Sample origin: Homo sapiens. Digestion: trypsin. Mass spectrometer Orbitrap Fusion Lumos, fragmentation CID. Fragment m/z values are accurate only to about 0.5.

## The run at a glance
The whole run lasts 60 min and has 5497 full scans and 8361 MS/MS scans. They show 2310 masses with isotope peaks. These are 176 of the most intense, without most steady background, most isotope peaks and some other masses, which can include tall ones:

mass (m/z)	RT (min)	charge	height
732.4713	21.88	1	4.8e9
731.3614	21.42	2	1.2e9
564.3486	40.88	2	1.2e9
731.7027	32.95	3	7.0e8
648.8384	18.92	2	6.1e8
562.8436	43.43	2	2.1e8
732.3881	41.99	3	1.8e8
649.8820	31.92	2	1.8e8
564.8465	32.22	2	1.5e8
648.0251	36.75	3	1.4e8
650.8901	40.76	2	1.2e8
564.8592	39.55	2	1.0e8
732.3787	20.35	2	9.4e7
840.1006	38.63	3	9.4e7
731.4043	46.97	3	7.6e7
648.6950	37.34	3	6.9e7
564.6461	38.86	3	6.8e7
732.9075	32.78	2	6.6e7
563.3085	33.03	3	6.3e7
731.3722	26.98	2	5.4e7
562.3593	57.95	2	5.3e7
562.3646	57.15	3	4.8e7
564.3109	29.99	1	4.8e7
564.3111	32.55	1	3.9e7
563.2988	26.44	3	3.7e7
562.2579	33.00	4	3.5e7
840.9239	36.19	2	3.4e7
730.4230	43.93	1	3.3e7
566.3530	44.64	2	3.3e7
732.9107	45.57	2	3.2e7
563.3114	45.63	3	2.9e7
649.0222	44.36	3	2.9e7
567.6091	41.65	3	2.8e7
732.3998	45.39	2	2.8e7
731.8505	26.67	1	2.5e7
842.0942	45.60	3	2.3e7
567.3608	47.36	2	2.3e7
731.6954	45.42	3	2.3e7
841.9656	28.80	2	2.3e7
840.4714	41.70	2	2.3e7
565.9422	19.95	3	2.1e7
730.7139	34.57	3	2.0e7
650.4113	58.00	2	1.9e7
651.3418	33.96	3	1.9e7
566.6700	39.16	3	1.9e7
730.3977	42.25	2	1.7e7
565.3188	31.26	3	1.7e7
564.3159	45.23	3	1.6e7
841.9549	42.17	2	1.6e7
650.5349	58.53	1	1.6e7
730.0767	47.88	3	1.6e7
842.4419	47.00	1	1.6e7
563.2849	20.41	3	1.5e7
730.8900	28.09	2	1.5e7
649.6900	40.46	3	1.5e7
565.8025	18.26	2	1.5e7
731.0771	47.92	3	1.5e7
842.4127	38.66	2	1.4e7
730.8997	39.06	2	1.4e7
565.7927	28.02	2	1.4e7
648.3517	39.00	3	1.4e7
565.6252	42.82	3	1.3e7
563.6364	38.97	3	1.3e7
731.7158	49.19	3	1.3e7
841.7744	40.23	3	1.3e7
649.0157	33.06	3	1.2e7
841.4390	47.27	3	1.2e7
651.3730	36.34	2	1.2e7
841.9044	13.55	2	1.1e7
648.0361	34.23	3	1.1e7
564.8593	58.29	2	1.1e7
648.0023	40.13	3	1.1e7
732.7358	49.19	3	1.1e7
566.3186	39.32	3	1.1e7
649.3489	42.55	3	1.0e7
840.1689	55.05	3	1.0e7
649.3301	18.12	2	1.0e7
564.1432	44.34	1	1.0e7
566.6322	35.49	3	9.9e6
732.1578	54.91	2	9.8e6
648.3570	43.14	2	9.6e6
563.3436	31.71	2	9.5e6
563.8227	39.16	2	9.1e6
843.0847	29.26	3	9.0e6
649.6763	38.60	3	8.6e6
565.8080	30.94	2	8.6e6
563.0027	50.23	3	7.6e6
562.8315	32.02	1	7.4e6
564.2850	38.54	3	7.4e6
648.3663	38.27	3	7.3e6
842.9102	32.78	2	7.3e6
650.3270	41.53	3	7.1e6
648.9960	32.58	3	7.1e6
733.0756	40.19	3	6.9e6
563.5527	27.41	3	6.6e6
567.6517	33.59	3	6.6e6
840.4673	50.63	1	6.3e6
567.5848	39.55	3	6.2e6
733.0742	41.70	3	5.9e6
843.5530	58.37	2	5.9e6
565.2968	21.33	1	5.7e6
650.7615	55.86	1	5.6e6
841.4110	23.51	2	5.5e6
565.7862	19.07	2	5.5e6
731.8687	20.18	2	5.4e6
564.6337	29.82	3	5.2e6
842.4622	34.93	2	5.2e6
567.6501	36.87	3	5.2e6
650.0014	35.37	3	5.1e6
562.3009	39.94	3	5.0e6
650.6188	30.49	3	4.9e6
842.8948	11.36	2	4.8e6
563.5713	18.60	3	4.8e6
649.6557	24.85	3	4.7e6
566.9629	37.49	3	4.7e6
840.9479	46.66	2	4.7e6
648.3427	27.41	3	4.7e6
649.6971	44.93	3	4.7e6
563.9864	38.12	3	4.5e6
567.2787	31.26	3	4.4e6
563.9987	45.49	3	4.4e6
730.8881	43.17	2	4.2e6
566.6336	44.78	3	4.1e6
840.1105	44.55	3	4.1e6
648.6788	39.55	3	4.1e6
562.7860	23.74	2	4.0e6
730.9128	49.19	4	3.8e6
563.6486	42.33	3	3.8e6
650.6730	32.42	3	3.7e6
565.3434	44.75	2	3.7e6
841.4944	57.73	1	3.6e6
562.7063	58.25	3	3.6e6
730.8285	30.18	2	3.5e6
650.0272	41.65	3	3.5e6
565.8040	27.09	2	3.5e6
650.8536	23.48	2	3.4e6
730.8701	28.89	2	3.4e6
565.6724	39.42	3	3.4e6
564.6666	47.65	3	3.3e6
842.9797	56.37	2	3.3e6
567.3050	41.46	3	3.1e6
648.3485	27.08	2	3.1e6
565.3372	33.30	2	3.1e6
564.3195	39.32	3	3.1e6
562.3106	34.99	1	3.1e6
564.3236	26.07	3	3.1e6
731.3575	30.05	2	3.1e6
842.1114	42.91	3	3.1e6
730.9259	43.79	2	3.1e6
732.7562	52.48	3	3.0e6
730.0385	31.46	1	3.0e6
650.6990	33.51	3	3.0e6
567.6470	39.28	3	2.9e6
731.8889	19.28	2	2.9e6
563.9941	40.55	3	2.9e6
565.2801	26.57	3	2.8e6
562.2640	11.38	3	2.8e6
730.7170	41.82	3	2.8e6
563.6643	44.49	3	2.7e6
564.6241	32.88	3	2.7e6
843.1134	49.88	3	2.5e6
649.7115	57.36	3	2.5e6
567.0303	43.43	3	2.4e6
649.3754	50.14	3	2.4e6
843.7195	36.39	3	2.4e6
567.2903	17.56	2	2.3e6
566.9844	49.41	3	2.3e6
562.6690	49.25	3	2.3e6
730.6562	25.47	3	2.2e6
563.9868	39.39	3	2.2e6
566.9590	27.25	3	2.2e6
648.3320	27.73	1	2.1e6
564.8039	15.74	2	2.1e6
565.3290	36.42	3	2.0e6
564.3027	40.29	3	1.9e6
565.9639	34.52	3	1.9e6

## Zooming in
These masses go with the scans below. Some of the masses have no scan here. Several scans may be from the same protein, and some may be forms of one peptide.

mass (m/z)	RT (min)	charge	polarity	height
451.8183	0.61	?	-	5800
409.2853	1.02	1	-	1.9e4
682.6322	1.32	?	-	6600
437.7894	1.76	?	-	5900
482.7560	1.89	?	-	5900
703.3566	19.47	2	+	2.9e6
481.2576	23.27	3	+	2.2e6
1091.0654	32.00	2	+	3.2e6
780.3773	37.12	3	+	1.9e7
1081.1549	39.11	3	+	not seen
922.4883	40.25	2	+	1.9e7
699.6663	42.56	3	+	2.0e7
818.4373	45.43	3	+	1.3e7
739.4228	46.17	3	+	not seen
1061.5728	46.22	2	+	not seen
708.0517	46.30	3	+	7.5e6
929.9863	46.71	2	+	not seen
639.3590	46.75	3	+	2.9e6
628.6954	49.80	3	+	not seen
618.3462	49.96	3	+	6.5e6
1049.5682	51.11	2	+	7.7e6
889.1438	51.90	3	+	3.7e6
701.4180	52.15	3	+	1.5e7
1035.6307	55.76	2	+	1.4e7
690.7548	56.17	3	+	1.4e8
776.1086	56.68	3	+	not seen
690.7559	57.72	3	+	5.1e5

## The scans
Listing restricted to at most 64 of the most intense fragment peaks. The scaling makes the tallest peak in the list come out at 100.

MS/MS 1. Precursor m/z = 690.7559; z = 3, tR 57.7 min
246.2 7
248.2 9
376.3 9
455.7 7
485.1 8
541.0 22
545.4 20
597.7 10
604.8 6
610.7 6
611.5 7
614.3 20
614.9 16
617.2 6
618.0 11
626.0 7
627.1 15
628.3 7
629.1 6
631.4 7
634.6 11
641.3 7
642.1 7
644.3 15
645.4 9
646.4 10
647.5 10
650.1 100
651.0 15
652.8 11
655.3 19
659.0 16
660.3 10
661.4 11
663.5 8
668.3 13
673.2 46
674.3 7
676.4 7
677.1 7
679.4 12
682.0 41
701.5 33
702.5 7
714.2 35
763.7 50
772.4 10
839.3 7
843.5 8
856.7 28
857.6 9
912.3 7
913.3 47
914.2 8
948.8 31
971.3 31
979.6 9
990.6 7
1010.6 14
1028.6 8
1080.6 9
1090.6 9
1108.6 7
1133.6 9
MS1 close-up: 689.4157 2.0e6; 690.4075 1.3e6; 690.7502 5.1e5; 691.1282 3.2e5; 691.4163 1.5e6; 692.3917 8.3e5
Assignment: [+229.1629]-NLILNLGLFAAGVWLAR
Probability correct: 0.90
Source protein: Mitochondrial import receptor subunit TOM6 homolog (TOMM6, Q96B49)
Peak annotations: y2 (246.2), y4 (545.4), y5 (644.3), y6 (701.5), y7 (772.4), y8 (843.5), y9 (990.6), b8 (1080.6), b8++ (541.0), b9++ (614.3), b10++ (650.1), b12++ (714.2), b13++ (763.7), b14++ (856.7), b15++ (913.3), b16++ (948.8), b11-H2O++ (676.4), y6 isotope (702.5)

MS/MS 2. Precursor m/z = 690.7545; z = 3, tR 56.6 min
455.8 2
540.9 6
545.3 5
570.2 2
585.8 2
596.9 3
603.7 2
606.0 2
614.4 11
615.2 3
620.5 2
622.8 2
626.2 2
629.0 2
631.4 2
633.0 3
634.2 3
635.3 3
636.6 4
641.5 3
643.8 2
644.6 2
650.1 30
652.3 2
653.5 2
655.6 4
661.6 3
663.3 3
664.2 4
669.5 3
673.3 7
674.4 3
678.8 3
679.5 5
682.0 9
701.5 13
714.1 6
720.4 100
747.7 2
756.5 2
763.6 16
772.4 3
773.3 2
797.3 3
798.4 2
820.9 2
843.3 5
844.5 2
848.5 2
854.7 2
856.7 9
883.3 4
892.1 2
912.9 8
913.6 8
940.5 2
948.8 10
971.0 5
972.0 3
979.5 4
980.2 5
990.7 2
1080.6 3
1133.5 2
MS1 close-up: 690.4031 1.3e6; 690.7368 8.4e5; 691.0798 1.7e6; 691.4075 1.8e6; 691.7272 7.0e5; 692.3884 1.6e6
Same precursor as scan 1. Shared peaks include that scan's b14++, b15++, b16++, y4, y6, y7, y8 and y9.
Assignment: [+229.1629]-NLILNLGLFAAGVWLAR
Probability correct: 0.90
Source protein: Mitochondrial import receptor subunit TOM6 homolog (TOMM6, Q96B49)
Peak annotations: y4 (545.3), y6 (701.5), y7 (772.4), y8 (843.3), y9 (990.7), b3 (570.2), b8 (1080.6), b9++ (614.4), b10++ (650.1), b13++ (763.6), b14++ (856.7), b15++ (912.9), b16++ (948.8)

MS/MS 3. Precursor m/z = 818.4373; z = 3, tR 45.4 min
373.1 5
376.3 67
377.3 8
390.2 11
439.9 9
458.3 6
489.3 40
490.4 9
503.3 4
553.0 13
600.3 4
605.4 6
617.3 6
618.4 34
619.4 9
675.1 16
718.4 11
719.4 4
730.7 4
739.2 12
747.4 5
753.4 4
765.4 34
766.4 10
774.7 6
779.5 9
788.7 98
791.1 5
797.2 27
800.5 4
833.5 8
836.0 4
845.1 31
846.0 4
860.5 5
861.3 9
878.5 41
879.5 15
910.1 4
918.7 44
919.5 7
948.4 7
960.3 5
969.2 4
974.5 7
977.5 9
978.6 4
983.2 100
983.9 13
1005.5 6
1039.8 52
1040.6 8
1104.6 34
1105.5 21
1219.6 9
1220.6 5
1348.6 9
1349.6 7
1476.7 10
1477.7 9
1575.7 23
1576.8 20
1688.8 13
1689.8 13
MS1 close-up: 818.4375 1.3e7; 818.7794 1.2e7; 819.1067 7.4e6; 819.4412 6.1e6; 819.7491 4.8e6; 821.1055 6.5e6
Assignment: [+229.1629]-DIFLDDGVDEQVLM[+15.9949]ELK[+229.1629]
Probability correct: 0.99
Source protein: Transcription initiation factor IIA subunit 1 (GTF2A1, P52655)
Peak annotations: y1 (376.3), y2 (489.3), y3 (618.4), y4 (765.4), y5 (878.5), y5++ (439.9), y6 (977.5), y11++ (753.4), b2 (458.3), b3 (605.4), b4 (718.4), b5 (833.5), b6 (948.4), b7 (1005.5), b7++ (503.3), b8 (1104.6), b8++ (553.0), b9 (1219.6), b10 (1348.6), b10++ (675.1), b11 (1476.7), b11++ (739.2), b12 (1575.7), b12++ (788.7), b13 (1688.8), b13++ (845.1), b14++ (918.7), b15++ (983.2), b16++ (1039.8), y3-H2O (600.3), y4-H2O (747.4), y5-H2O (860.5), b12-H2O++ (779.5), b13-H2O++ (836.0), y1 isotope (377.3), y2 isotope (490.4), y3 isotope (619.4), b4 isotope (719.4), y4 isotope (766.4), y5 isotope (879.5), y6 isotope (978.6), b9 isotope (1220.6), b11 isotope (1477.7), b12 isotope (1576.8), b13 isotope (1689.8)

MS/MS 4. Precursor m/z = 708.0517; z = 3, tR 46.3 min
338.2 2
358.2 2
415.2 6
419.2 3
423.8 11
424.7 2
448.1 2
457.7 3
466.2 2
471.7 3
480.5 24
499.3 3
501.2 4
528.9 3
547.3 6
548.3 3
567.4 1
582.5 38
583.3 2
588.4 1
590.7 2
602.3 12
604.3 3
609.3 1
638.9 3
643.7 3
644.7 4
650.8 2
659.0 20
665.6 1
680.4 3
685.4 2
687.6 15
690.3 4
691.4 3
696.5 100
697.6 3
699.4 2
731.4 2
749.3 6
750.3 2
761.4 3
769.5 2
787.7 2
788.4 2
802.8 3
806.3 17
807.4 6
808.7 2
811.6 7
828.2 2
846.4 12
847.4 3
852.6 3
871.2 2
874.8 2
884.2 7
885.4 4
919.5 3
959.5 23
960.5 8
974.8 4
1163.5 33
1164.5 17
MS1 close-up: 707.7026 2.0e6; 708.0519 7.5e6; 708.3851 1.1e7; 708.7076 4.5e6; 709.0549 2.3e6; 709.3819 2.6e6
Assignment: [+229.1629]-AFVGNQLPFIGFTYYR
Probability correct: 0.99
Source protein: Rho-associated protein kinase 2 (ROCK2, O75116)
Peak annotations: y2 (338.2), y3 (501.2), y5 (749.3), y6 (806.3), y7 (919.5), y9 (1163.5), y9++ (582.5), y10++ (638.9), b3 (547.3), b4 (604.3), b6 (846.4), b6++ (423.8), b7 (959.5), b7++ (480.5), b8++ (528.9), b10++ (659.0), b11++ (687.6), b13++ (811.6), y4 or b9++ (602.3), y5 isotope (750.3), y6 isotope (807.4), b6 isotope (847.4), b7 isotope (960.5), y9 isotope (1164.5)

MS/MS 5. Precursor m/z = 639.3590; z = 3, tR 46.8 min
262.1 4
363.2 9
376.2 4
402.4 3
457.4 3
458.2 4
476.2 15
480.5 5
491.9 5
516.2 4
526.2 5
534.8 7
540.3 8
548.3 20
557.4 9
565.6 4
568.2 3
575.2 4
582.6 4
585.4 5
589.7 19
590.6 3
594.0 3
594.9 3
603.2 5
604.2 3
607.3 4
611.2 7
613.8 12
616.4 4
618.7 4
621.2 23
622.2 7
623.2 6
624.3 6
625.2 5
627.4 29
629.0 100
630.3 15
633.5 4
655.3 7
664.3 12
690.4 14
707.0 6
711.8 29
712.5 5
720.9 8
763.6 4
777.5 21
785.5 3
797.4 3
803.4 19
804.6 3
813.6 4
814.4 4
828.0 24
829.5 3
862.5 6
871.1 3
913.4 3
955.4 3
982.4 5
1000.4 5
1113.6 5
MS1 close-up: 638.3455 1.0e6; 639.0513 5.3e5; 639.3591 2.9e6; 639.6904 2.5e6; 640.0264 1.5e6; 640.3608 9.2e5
Assignment: [+229.1629]-GLGT[-18.0106]DEESILTLLTSR
Probability correct: 0.40
Alternative assignments: [+229.1629]-GLGTD[-18.0106]EESILTLLTSR [0.30]; [+229.1629]-GLGTDE[-18.0106]ESILTLLTSR [0.15]
The fragments leave the site open.
Source protein: Annexin A5 (ANXA5, P08758)
Peak annotations (best match): y2 (262.1), y3 (363.2), y4 (476.2), y6 (690.4), y7 (803.4), b4 (540.3), b5 (655.3), b7 (913.4), b8 (1000.4), b9 (1113.6), b9++ (557.4), b10++ (613.8), b11++ (664.3), b12++ (720.9), b13++ (777.5), b14++ (828.0), y4-H2O (458.2), y7-H2O (785.5), b8-H2O (982.4), b9-H2O++ (548.3), b12-H2O++ (711.8), a5 (627.4), y7 isotope (804.6)

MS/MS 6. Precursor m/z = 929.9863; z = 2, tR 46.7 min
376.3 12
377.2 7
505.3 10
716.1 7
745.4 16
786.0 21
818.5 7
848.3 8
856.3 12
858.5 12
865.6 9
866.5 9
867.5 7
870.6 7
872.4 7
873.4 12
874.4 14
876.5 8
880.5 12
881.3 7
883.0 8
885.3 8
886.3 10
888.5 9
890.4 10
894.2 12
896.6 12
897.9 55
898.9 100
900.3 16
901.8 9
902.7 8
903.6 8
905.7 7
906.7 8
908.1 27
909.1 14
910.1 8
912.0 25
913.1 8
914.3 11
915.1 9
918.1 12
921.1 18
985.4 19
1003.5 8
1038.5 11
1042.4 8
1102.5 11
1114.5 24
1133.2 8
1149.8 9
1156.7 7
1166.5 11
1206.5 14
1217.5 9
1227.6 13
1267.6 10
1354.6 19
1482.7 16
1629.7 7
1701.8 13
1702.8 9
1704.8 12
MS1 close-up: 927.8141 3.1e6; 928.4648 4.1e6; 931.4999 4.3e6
Assignment: [+229.1629]-FQSTYEELTGWLR
Probability correct: 0.99
Source protein: Microtubule-actin cross-linking factor 1, isoforms 1/2/3/4/5 (MACF1, Q9UPN3)
Peak annotations: y6 (745.4), y7 (874.4), y8 (1003.5), y9 (1166.5), y10 (1267.6), y11 (1354.6), y12 (1482.7), b1 (377.2), b2 (505.3), b5 (856.3), b6 (985.4), b7 (1114.5), b8 (1227.6), parent-H2O++ (921.1)

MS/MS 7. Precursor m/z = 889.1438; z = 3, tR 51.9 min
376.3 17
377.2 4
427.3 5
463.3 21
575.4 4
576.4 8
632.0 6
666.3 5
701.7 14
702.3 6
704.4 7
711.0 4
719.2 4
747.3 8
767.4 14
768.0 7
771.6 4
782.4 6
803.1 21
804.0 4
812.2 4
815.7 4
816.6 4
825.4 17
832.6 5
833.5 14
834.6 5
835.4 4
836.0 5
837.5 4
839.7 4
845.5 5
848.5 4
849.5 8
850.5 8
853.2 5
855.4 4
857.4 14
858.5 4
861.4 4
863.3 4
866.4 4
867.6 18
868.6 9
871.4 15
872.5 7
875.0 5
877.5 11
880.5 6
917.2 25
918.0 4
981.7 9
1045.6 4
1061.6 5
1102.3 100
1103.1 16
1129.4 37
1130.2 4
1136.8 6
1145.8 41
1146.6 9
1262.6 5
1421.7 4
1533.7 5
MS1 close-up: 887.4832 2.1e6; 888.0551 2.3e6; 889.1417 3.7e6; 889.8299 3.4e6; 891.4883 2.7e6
Assignment: [+229.1629]-AM[+31.9898]DLDQDVLSALAEVEQLSK[+229.1629]
Probability correct: 0.35
Source protein: Laminin subunit beta-1 (LAMB1, P07942), if the peptide is right
Peak annotations: y1 (376.3), y2 (463.3), y3 (576.4), y4 (704.4), y5 (833.5), y7 (1061.6), b9 (1262.6), b11++ (711.0), b12 (1533.7), b12++ (767.4), b13++ (803.1), b14++ (867.6), b15++ (917.2), b16++ (981.7), b17++ (1045.6), b18++ (1102.3), b19++ (1145.8), b10-H2O++ (666.3), y14-NH3++ or y14-H2O++ (857.4), y1 isotope (377.2), y5 isotope (834.6)

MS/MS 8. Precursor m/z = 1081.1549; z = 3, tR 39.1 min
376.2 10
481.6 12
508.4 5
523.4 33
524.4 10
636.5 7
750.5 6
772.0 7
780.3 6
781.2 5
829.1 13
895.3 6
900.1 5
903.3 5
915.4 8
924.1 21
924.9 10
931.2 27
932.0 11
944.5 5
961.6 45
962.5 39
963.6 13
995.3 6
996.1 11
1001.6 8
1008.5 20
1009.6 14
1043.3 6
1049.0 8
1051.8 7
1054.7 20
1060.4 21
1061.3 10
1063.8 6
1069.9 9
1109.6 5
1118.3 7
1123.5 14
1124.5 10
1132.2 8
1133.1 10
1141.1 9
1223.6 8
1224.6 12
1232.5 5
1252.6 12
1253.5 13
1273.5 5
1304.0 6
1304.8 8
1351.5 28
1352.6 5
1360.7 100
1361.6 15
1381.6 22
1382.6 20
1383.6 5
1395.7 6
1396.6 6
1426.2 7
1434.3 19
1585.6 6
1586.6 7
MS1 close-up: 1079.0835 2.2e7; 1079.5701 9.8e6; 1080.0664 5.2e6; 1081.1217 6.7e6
Assignment: [+229.1629]-YDSGQDLDEEGM[+15.9949]NM[+15.9949]GDFDPNNIFK[+229.1629]
Probability correct: 0.99
Source protein: DnaJ homolog subfamily C member 7 (DNAJC7, Q99615)
Peak annotations: y1 (376.2), y2 (523.4), y3 (636.5), y4 (750.5), y6 (961.6), y6++ (481.6), y8 (1223.6), y10 (1395.7), y11++ (772.0), y12++ (829.1), y14++ (931.2), y15++ (995.3), y16++ (1060.4), b2 (508.4), b5 (780.3), b7 (1008.5), b8 (1123.5), b9 (1252.6), b10 (1381.6), b12 (1585.6), b14++ (924.1), b18++ (1141.1), a9 (1224.6), b22-H2O++ or b22-NH3++ (1351.5), y2 isotope (524.4), b7 isotope (1009.6), b8 isotope (1124.5), b10 isotope (1382.6), y10 isotope (1396.6)

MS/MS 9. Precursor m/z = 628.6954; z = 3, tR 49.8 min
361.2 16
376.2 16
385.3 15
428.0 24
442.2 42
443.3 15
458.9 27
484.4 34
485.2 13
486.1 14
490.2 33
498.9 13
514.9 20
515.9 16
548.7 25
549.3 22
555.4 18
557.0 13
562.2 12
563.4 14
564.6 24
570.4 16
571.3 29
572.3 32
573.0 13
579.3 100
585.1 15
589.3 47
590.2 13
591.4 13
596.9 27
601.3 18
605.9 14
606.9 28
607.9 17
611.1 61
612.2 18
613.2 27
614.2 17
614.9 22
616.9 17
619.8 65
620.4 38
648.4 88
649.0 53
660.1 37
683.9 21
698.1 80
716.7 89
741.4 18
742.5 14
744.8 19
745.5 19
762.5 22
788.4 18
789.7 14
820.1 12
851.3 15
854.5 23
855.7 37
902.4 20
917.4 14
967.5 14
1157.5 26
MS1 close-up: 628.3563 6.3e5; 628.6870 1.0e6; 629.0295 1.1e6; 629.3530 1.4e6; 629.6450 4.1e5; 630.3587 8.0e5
Assignment: [+229.1629]-VLGIELLEQAVEDAR
Probability correct: 0.99
Source protein: tRNA (uracil-5-)-methyltransferase homolog B (TRMT2B, Q96GJ1)
Peak annotations: y3 (361.2), y4 (490.2), y5 (589.3), y6 (660.1), y7 (788.4), y8 (917.4), y10++ (572.3), b2 (442.2), b5 (741.4), b6 (854.5), b7 (967.5), b7++ (484.4), b9++ (613.2), b10++ (648.4), b11++ (698.1), b12++ (762.5), b13++ (820.1), b14++ (855.7), b2 isotope (443.3), y5 isotope (590.2)

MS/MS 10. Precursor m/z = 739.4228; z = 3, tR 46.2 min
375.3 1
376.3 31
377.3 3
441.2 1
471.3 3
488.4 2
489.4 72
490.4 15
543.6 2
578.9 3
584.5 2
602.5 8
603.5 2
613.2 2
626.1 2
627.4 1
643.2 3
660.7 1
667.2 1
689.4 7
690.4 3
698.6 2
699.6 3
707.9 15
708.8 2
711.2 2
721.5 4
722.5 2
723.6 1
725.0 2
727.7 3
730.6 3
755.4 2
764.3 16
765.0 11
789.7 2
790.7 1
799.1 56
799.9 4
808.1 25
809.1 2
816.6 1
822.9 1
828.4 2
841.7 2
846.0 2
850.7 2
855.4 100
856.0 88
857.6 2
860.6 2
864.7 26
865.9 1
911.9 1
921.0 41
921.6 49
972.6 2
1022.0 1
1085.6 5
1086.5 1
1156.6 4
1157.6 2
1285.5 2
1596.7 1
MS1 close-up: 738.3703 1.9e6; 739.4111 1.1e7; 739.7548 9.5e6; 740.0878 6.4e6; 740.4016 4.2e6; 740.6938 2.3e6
Assignment: [+229.1629]-TVATSLQHLRDYPEK[+229.1629]
Probability correct: 0.98
Source protein: 1-acyl-sn-glycerol-3-phosphate acyltransferase delta (AGPAT4, Q9NRZ5)
Peak annotations: y1 (376.3), y9++ (707.9), y10++ (764.3), b5 (689.4), b13++ (856.0), b14++ (921.0), y2-NH3 (488.4), y10-H2O++ (755.4), y3 or b4 (602.5), b12-H2O++ or y11-H2O++ (799.1), y11++ or b12++ (808.1), y1 isotope (377.3), b5 isotope (690.4)

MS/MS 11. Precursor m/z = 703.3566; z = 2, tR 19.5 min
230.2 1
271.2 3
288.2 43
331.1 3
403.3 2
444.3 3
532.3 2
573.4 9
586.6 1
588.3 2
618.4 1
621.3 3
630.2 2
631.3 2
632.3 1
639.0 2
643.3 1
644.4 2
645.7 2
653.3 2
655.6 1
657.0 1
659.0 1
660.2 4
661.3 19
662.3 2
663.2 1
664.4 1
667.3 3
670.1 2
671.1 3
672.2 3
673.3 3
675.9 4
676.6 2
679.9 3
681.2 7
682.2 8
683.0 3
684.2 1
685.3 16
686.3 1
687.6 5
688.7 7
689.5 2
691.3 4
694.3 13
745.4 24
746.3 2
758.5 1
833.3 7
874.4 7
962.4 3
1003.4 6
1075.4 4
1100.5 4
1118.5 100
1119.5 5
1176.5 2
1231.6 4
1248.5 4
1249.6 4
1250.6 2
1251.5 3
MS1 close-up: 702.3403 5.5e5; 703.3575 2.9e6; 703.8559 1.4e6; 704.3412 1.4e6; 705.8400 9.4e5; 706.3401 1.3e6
Assignment: [+229.1629]-TIQ[+0.9840]GDEEDLR
Probability correct: 0.99
Source protein: Alpha-soluble NSF attachment protein (NAPA, P54920)
Peak annotations: y2 (288.2), y3 (403.3), y4 (532.3), y5 (661.3), y7 (833.3), y8 (962.4), y9 (1075.4), b2 (444.3), b3 (573.4), b4 (630.2), b5 (745.4), b6 (874.4), b7 (1003.4), b8 (1118.5), b9 (1231.6), y2-NH3 (271.2), b8-H2O (1100.5), parent-H2O++ (694.3), y5 isotope (662.3), b5 isotope (746.3), b8 isotope (1119.5)

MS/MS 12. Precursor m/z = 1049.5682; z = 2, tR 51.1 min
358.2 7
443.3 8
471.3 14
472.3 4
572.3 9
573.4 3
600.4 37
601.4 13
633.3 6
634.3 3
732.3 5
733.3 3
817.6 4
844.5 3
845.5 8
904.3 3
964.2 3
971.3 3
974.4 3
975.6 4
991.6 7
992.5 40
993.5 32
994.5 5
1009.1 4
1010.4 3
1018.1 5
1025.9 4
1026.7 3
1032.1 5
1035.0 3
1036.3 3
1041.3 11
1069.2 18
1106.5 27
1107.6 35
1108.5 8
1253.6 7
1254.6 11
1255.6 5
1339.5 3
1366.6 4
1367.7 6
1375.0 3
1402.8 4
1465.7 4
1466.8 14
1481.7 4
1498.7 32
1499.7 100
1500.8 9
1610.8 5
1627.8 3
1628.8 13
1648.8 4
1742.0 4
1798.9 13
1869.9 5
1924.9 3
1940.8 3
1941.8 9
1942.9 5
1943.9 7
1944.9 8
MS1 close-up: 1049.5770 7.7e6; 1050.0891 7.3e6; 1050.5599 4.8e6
Assignment: [+229.1629]-AGLEPFFDFIVSINGSR
Probability correct: 0.99
Source protein: Golgi reassembly-stacking protein 2 (GORASP2, Q9H8Y8)
Peak annotations: y6 (633.3), y7 (732.3), y8 (845.5), y9 (992.5), y10 (1107.6), y11 (1254.6), y13 (1498.7), y14 (1627.8), b2 (358.2), b3 (471.3), b4 (600.4), b6 (844.5), b7 (991.6), b8 (1106.5), b9 (1253.6), b10 (1366.6), b11 (1465.7), y13-NH3 (1481.7), y14-NH3 (1610.8), a3 (443.3), a4 (572.3), parent-NH3++ (1041.3), b3 isotope (472.3), b4 isotope (601.4), y6 isotope (634.3), y7 isotope (733.3), y9 isotope (993.5), y10 isotope (1108.5), y11 isotope (1255.6)

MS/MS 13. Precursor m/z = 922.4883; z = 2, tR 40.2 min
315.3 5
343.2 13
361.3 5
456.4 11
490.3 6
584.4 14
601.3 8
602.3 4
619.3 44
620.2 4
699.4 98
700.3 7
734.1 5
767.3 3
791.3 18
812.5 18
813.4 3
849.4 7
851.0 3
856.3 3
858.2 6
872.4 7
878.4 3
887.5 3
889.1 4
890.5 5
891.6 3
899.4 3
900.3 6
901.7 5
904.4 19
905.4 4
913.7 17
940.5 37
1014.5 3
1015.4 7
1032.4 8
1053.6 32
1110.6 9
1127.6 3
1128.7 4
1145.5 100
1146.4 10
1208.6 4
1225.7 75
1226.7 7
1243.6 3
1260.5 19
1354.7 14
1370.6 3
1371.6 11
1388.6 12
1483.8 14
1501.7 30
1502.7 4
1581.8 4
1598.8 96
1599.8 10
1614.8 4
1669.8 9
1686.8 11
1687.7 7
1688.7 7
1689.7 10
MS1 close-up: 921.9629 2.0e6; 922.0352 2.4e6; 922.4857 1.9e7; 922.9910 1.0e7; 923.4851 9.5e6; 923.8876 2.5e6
Assignment: [+229.1629]-LLQDLQLGDEEDAR
Probability correct: 0.99
Source protein: Ribosome biogenesis protein BMS1 homolog (BMS1, Q14692)
Peak annotations: y3 (361.3), y4 (490.3), y5 (619.3), y6 (734.1), y7 (791.3), y8 (904.4), y9 (1032.4), y10 (1145.5), y11 (1260.5), y12 (1388.6), y13 (1501.7), b1 (343.2), b2 (456.4), b3 (584.4), b4 (699.4), b5 (812.5), b6 (940.5), b7 (1053.6), b8 (1110.6), b9 (1225.7), b10 (1354.7), b11 (1483.8), b12 (1598.8), b13 (1669.8), y5-H2O (601.3), y8-NH3 (887.5), y9-H2O (1014.5), y9-NH3 (1015.4), y10-H2O (1127.6), y11-NH3 (1243.6), y12-H2O (1370.6), y12-NH3 (1371.6), b9-NH3 (1208.6), b12-NH3 (1581.8), a1 (315.3), parent-H2O++ (913.7), y5 isotope (620.2), b4 isotope (700.3), b5 isotope (813.4), y8 isotope (905.4), y10 isotope (1146.4), b9 isotope (1226.7), y13 isotope (1502.7), b12 isotope (1599.8)

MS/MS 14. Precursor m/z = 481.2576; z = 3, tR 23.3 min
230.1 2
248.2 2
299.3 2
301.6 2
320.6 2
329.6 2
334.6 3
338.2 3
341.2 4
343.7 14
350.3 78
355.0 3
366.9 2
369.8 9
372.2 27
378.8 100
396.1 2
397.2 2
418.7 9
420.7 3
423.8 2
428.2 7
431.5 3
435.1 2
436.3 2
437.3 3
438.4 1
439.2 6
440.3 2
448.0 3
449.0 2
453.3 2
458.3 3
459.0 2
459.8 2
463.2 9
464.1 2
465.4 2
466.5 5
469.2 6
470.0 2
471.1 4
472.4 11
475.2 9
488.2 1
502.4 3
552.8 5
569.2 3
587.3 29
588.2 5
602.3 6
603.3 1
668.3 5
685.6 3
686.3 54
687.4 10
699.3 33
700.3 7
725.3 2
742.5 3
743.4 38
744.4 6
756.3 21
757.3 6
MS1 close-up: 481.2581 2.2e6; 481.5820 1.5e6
Assignment: [+229.1629]-VEEVGPYTYR
Probability correct: 0.99
Source protein: Lysosome membrane protein 2 (SCARB2, Q14108)
Peak annotations: y2 (338.2), y3 (439.2), y4 (602.3), y5 (699.3), y5++ (350.3), y6 (756.3), y6++ (378.8), y7++ (428.2), b2 (458.3), b3 (587.3), b4 (686.3), b4++ (343.7), b5 (743.4), b5++ (372.2), b6++ (420.7), b8++ (552.8), y6-H2O++ (369.8), b4-H2O (668.3), parent-H2O+++ (475.2), y3 isotope (440.3), b3 isotope (588.2), y4 isotope (603.3), b4 isotope (687.4), y5 isotope (700.3), b5 isotope (744.4), y6 isotope (757.3)

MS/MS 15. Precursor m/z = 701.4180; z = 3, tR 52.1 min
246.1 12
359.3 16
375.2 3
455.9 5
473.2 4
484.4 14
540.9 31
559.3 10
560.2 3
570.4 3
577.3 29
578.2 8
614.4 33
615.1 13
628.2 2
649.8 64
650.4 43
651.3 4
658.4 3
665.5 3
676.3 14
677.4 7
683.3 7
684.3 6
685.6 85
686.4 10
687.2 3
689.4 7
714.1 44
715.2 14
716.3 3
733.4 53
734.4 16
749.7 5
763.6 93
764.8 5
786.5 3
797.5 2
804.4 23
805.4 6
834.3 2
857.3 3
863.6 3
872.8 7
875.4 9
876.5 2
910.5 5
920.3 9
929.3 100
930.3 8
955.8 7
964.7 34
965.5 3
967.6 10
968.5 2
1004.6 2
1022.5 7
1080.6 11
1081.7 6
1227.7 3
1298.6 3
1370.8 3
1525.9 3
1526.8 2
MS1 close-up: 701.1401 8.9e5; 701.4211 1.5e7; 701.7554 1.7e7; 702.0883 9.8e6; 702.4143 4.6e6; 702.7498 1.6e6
Relative to scan 1, this peptide measures about 31.99 Da heavier. Shared peaks include scan 1's b8, b8++, b9++, b10++, b12++, b13++ and y2. Moved by the same mass, divided by the ion's charge: that scan's b15++ to 929.3, b16++ to 964.7, y4 to 577.3, y5 to 676.3, y6 to 733.4.
Assignment: [+229.1629]-NLILNLGLFAAGVW[+31.9898]LAR
Probability correct: 0.90
Source protein: Mitochondrial import receptor subunit TOM6 homolog (TOMM6, Q96B49)
Peak annotations: y2 (246.1), y3 (359.3), y4 (577.3), y5 (676.3), y6 (733.4), y7 (804.4), y8 (875.4), y9 (1022.5), b3 (570.4), b4 (683.3), b5 (797.5), b6 (910.5), b7 (967.6), b7++ (484.4), b8 (1080.6), b8++ (540.9), b9 (1227.7), b9++ (614.4), b10 (1298.6), b10++ (649.8), b11++ (685.6), b12++ (714.1), b13 (1525.9), b13++ (763.6), b15++ (929.3), b16++ (964.7), y4-H2O (559.3), y5-H2O (658.4), b14-H2O++ (863.6), b15-H2O++ (920.3), y4 isotope (578.2), y5 isotope (677.4), y6 isotope (734.4), y7 isotope (805.4), y8 isotope (876.5), b7 isotope (968.5), b8 isotope (1081.7), b13 isotope (1526.8)

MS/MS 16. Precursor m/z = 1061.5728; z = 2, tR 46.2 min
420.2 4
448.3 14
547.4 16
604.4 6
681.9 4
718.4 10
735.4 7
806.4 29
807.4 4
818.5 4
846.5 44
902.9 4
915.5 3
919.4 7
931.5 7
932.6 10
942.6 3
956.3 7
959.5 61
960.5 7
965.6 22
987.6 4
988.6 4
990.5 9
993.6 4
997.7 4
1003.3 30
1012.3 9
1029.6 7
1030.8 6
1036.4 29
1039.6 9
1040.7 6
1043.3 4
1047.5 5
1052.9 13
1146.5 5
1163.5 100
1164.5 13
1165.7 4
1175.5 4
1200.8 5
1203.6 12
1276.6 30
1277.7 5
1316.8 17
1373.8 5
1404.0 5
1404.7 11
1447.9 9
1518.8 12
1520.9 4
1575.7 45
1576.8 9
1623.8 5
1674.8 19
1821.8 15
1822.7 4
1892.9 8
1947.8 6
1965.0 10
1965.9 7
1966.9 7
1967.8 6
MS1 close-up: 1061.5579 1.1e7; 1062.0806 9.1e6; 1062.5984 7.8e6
Same neutral mass as scan 4, at another charge and at about the same time. Recurring here: scan 4's b3, b4, b6, b7, y6, y7 and y9.
Assignment: [+229.1629]-AFVGNQLPFIGFTYYR
Probability correct: 0.99
Source protein: Rho-associated protein kinase 2 (ROCK2, O75116)
Peak annotations: y6 (806.4), y7 (919.4), y9 (1163.5), y10 (1276.6), y11 (1404.7), y12 (1518.8), y13 (1575.7), y14 (1674.8), y15 (1821.8), b2 (448.3), b3 (547.4), b4 (604.4), b5 (718.4), b6 (846.5), b7 (959.5), b9 (1203.6), b10 (1316.8), b11 (1373.8), b12 (1520.9), b15 (1947.8), y9-NH3 (1146.5), b7-NH3 (942.6), b8-NH3 (1039.6), a2 (420.2), a6 (818.5), a7 (931.5), y6 isotope (807.4), b7 isotope (960.5), b8-NH3 isotope (1040.7), y9 isotope (1164.5), y10 isotope (1277.7), y13 isotope (1576.8), y15 isotope (1822.7)

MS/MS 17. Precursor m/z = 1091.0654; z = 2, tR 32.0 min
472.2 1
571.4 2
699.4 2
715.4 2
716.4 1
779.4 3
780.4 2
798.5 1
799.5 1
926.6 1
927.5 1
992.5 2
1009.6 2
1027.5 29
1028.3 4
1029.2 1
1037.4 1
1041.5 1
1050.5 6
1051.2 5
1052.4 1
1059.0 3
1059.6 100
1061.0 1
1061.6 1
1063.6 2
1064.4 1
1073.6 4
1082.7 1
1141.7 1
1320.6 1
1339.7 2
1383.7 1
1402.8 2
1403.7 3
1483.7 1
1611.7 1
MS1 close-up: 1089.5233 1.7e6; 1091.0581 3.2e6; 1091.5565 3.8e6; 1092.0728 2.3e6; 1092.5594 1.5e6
Assignment: [+229.1629]-ELVQVQTLM[+15.9949]DNM[+15.9949]TLER
Probability correct: 0.99
Source protein: Early endosome antigen 1 (EEA1, Q15075)
Peak annotations: y6 (779.4), b4 (699.4), b7 (1027.5), b10 (1402.8), y6 isotope (780.4)

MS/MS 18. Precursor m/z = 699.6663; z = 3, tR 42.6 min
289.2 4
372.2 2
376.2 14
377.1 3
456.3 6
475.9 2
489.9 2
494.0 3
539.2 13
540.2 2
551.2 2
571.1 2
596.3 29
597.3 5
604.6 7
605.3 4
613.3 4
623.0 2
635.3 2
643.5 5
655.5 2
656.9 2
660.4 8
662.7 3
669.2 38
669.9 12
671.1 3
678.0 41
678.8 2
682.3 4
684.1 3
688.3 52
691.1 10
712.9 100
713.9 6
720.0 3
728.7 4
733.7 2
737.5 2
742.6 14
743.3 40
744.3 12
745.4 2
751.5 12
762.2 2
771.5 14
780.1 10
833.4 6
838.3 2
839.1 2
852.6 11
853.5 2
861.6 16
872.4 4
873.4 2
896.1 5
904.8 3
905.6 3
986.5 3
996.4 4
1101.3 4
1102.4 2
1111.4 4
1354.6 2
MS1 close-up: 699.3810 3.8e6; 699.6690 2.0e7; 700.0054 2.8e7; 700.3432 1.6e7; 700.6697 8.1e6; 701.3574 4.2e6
Assignment: no confident match

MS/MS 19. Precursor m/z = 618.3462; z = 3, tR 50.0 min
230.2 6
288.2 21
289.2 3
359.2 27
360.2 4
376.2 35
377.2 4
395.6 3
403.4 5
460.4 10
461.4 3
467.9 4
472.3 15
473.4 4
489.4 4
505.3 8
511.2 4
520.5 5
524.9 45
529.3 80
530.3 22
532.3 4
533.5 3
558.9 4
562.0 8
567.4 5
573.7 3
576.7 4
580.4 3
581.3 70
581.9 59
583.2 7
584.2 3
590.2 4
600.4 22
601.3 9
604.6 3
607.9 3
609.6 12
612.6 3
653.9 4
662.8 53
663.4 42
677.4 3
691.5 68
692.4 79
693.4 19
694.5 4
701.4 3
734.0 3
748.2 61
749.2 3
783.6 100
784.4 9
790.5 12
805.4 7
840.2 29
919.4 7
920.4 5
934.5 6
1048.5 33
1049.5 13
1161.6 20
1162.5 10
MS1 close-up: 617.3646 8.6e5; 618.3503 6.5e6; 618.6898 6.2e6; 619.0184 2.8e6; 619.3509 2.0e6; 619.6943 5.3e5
Assignment: [+229.1629]-WGFGLEELYGLALR
Probability correct: 0.99
Source protein: Golgi resident protein GCP60 (ACBD3, Q9H3P7)
Peak annotations: y2 (288.2), y3 (359.2), y4 (472.3), y5 (529.3), y6 (692.4), y7 (805.4), y7++ (403.4), y8 (934.5), y8++ (467.9), y9++ (532.3), b4 (677.4), b5 (790.5), b6 (919.4), b6++ (460.4), b7 (1048.5), b7++ (524.9), b8 (1161.6), b8++ (581.3), b9++ (662.8), b10++ (691.5), b11++ (748.2), b12++ (783.6), b13++ (840.2), b9-H2O++ (653.9), y3 isotope (360.2), y5 isotope (530.3), y6 isotope (693.4), b6 isotope (920.4), b7 isotope (1049.5), b8 isotope (1162.5)

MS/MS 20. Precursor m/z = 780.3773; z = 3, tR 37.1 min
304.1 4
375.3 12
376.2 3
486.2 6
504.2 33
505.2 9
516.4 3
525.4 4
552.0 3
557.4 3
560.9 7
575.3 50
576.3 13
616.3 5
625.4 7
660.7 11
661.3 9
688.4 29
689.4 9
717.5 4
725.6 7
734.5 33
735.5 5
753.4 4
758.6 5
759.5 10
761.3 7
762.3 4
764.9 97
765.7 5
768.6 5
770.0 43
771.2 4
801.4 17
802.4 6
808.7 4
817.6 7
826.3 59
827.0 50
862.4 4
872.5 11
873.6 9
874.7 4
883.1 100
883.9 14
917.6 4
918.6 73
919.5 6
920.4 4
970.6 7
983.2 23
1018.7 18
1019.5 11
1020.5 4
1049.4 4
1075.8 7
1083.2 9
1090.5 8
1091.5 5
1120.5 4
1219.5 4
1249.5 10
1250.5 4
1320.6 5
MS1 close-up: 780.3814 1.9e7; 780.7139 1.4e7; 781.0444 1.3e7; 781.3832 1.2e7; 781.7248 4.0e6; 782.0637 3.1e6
Assignment: [+42.0106]-M[+15.9949]DNSGK[+229.1629]EAEAM[+15.9949]ALLAEAER
Probability correct: 0.99
Source protein: Alpha-soluble NSF attachment protein (NAPA, P54920)
Peak annotations: y2 (304.1), y3 (375.3), y4 (504.2), y5 (575.3), y6 (688.4), y7 (801.4), y8 (872.5), y10 (1090.5), y11 (1219.5), y15++ (917.6), b7 (1049.4), b7++ (525.4), b8 (1120.5), b8++ (560.9), b9 (1249.5), b9++ (625.4), b10 (1320.6), b10++ (660.7), b11++ (734.5), b12++ (770.0), b13++ (826.3), b14++ (883.1), b15++ (918.6), b16++ (983.2), b17++ (1018.7), b18++ (1083.2), y4-H2O (486.2), b9-H2O++ (616.3), y3 isotope (376.2), y4 isotope (505.2), y5 isotope (576.3), y6 isotope (689.4), y7 isotope (802.4), y10 isotope (1091.5), b9 isotope (1250.5)

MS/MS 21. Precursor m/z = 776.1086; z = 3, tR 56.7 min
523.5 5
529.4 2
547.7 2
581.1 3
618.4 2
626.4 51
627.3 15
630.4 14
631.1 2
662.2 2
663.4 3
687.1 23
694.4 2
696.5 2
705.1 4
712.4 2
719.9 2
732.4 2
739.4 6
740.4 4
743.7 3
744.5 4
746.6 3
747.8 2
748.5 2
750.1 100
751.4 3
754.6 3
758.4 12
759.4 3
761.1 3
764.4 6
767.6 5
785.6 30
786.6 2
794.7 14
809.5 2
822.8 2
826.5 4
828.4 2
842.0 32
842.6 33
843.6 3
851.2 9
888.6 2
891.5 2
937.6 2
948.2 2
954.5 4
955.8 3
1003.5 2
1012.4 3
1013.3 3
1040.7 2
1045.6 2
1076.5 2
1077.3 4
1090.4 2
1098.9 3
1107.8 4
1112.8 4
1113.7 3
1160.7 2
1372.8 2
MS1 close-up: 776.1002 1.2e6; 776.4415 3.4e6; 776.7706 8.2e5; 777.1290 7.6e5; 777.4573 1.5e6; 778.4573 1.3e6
Assignment: [+229.1629]-AFLEELLDVLQSLPPAWR
Probability correct: 0.90
Source protein: Serine/threonine-protein kinase 11-interacting protein (STK11IP, Q8N1F8)
Peak annotations: y5 (626.4), y6 (739.4), y7 (826.5), y8 (954.5), y13++ (754.6), b8 (1160.7), b9++ (630.4), b10 (1372.8), b10++ (687.1), b12++ (794.7), b13++ (851.2), y7-NH3 (809.5), b12-H2O++ (785.6), b13-H2O++ (842.0), y5 isotope (627.3)

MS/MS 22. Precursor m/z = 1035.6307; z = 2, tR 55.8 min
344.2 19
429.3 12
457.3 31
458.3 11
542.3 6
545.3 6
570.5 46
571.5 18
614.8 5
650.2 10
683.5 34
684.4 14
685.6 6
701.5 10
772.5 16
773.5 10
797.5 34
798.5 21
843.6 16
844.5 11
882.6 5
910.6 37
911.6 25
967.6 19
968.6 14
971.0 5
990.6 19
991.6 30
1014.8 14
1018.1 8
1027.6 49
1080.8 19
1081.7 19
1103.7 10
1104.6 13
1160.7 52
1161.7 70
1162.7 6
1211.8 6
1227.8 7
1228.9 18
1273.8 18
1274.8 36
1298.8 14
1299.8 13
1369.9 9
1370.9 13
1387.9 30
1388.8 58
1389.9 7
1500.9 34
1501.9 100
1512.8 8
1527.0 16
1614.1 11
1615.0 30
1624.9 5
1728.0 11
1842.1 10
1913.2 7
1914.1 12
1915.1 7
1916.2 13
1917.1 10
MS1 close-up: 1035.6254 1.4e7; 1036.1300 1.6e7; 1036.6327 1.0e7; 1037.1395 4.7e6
The same neutral mass as scan 1, at another charge, but 2 min earlier. The peaks in common include scan 1's b8, y4, y6, y7, y8 and y9.
Assignment: [+229.1629]-NLILNLGLFAAGVWLAR
Probability correct: 0.99
Source protein: Mitochondrial import receptor subunit TOM6 homolog (TOMM6, Q96B49)
Peak annotations: y4 (545.3), y6 (701.5), y7 (772.5), y8 (843.6), y9 (990.6), y10 (1103.7), y11 (1160.7), y12 (1273.8), y13 (1387.9), y14 (1500.9), y15 (1614.1), b1 (344.2), b2 (457.3), b3 (570.5), b4 (683.5), b5 (797.5), b6 (910.6), b7 (967.6), b8 (1080.8), b9 (1227.8), b10 (1298.8), b11 (1369.9), a2 (429.3), a3 (542.3), a6 (882.6), parent-NH3++ (1027.6), b2 isotope (458.3), b3 isotope (571.5), y7 isotope (773.5), b5 isotope (798.5), y8 isotope (844.5), b6 isotope (911.6), b7 isotope (968.6), b10 isotope (1299.8)

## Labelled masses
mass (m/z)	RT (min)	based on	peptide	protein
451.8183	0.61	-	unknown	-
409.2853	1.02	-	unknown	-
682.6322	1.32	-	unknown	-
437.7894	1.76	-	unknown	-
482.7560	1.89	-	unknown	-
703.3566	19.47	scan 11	[+229.1629]-TIQ[+0.9840]GDEEDLR	NAPA
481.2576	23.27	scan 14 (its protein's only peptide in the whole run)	[+229.1629]-VEEVGPYTYR	SCARB2 (rests on one peptide)
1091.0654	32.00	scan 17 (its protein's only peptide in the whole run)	[+229.1629]-ELVQVQTLM[+15.9949]DNM[+15.9949]TLER	EEA1 (rests on one peptide)
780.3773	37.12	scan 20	[+42.0106]-M[+15.9949]DNSGK[+229.1629]EAEAM[+15.9949]ALLAEAER	NAPA
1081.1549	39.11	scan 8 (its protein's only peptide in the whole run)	[+229.1629]-YDSGQDLDEEGM[+15.9949]NM[+15.9949]GDFDPNNIFK[+229.1629]	DNAJC7 (rests on one peptide)
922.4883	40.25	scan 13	[+229.1629]-LLQDLQLGDEEDAR	BMS1
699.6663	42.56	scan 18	unknown	-
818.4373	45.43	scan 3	[+229.1629]-DIFLDDGVDEQVLM[+15.9949]ELK[+229.1629]	GTF2A1
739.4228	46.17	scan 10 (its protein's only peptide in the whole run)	[+229.1629]-TVATSLQHLRDYPEK[+229.1629]	AGPAT4 (rests on one peptide)
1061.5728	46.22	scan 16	[+229.1629]-AFVGNQLPFIGFTYYR	ROCK2
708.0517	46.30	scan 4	[+229.1629]-AFVGNQLPFIGFTYYR	ROCK2
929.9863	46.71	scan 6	[+229.1629]-FQSTYEELTGWLR	MACF1
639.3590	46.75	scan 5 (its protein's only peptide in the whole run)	[+229.1629]-GLGT[-18.0106]DEESILTLLTSR (site uncertain)	ANXA5 (rests on one peptide)
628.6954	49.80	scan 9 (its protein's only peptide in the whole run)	[+229.1629]-VLGIELLEQAVEDAR	TRMT2B (rests on one peptide)
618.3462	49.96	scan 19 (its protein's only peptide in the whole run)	[+229.1629]-WGFGLEELYGLALR	ACBD3 (rests on one peptide)
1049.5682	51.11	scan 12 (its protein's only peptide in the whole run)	[+229.1629]-AGLEPFFDFIVSINGSR	GORASP2 (rests on one peptide)
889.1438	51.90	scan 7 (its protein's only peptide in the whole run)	[+229.1629]-AM[+31.9898]DLDQDVLSALAEVEQLSK[+229.1629] (only a guess)	LAMB1, if the peptide is right (rests on one peptide)
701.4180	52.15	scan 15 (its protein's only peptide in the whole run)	[+229.1629]-NLILNLGLFAAGVW[+31.9898]LAR	TOMM6 (rests on one peptide)
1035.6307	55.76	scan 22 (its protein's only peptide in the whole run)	[+229.1629]-NLILNLGLFAAGVWLAR	TOMM6 (rests on one peptide)
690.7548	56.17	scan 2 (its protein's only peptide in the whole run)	[+229.1629]-NLILNLGLFAAGVWLAR	TOMM6 (rests on one peptide)
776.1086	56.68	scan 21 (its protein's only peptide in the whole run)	[+229.1629]-AFLEELLDVLQSLPPAWR	STK11IP (rests on one peptide)
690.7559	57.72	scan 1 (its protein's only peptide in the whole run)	[+229.1629]-NLILNLGLFAAGVWLAR	TOMM6 (rests on one peptide)

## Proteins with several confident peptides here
- Scans 11 and 20: 2 peptides of Alpha-soluble NSF attachment protein (NAPA, P54920). These scans cover residues 1-19 and 286-295 of its 295 residues.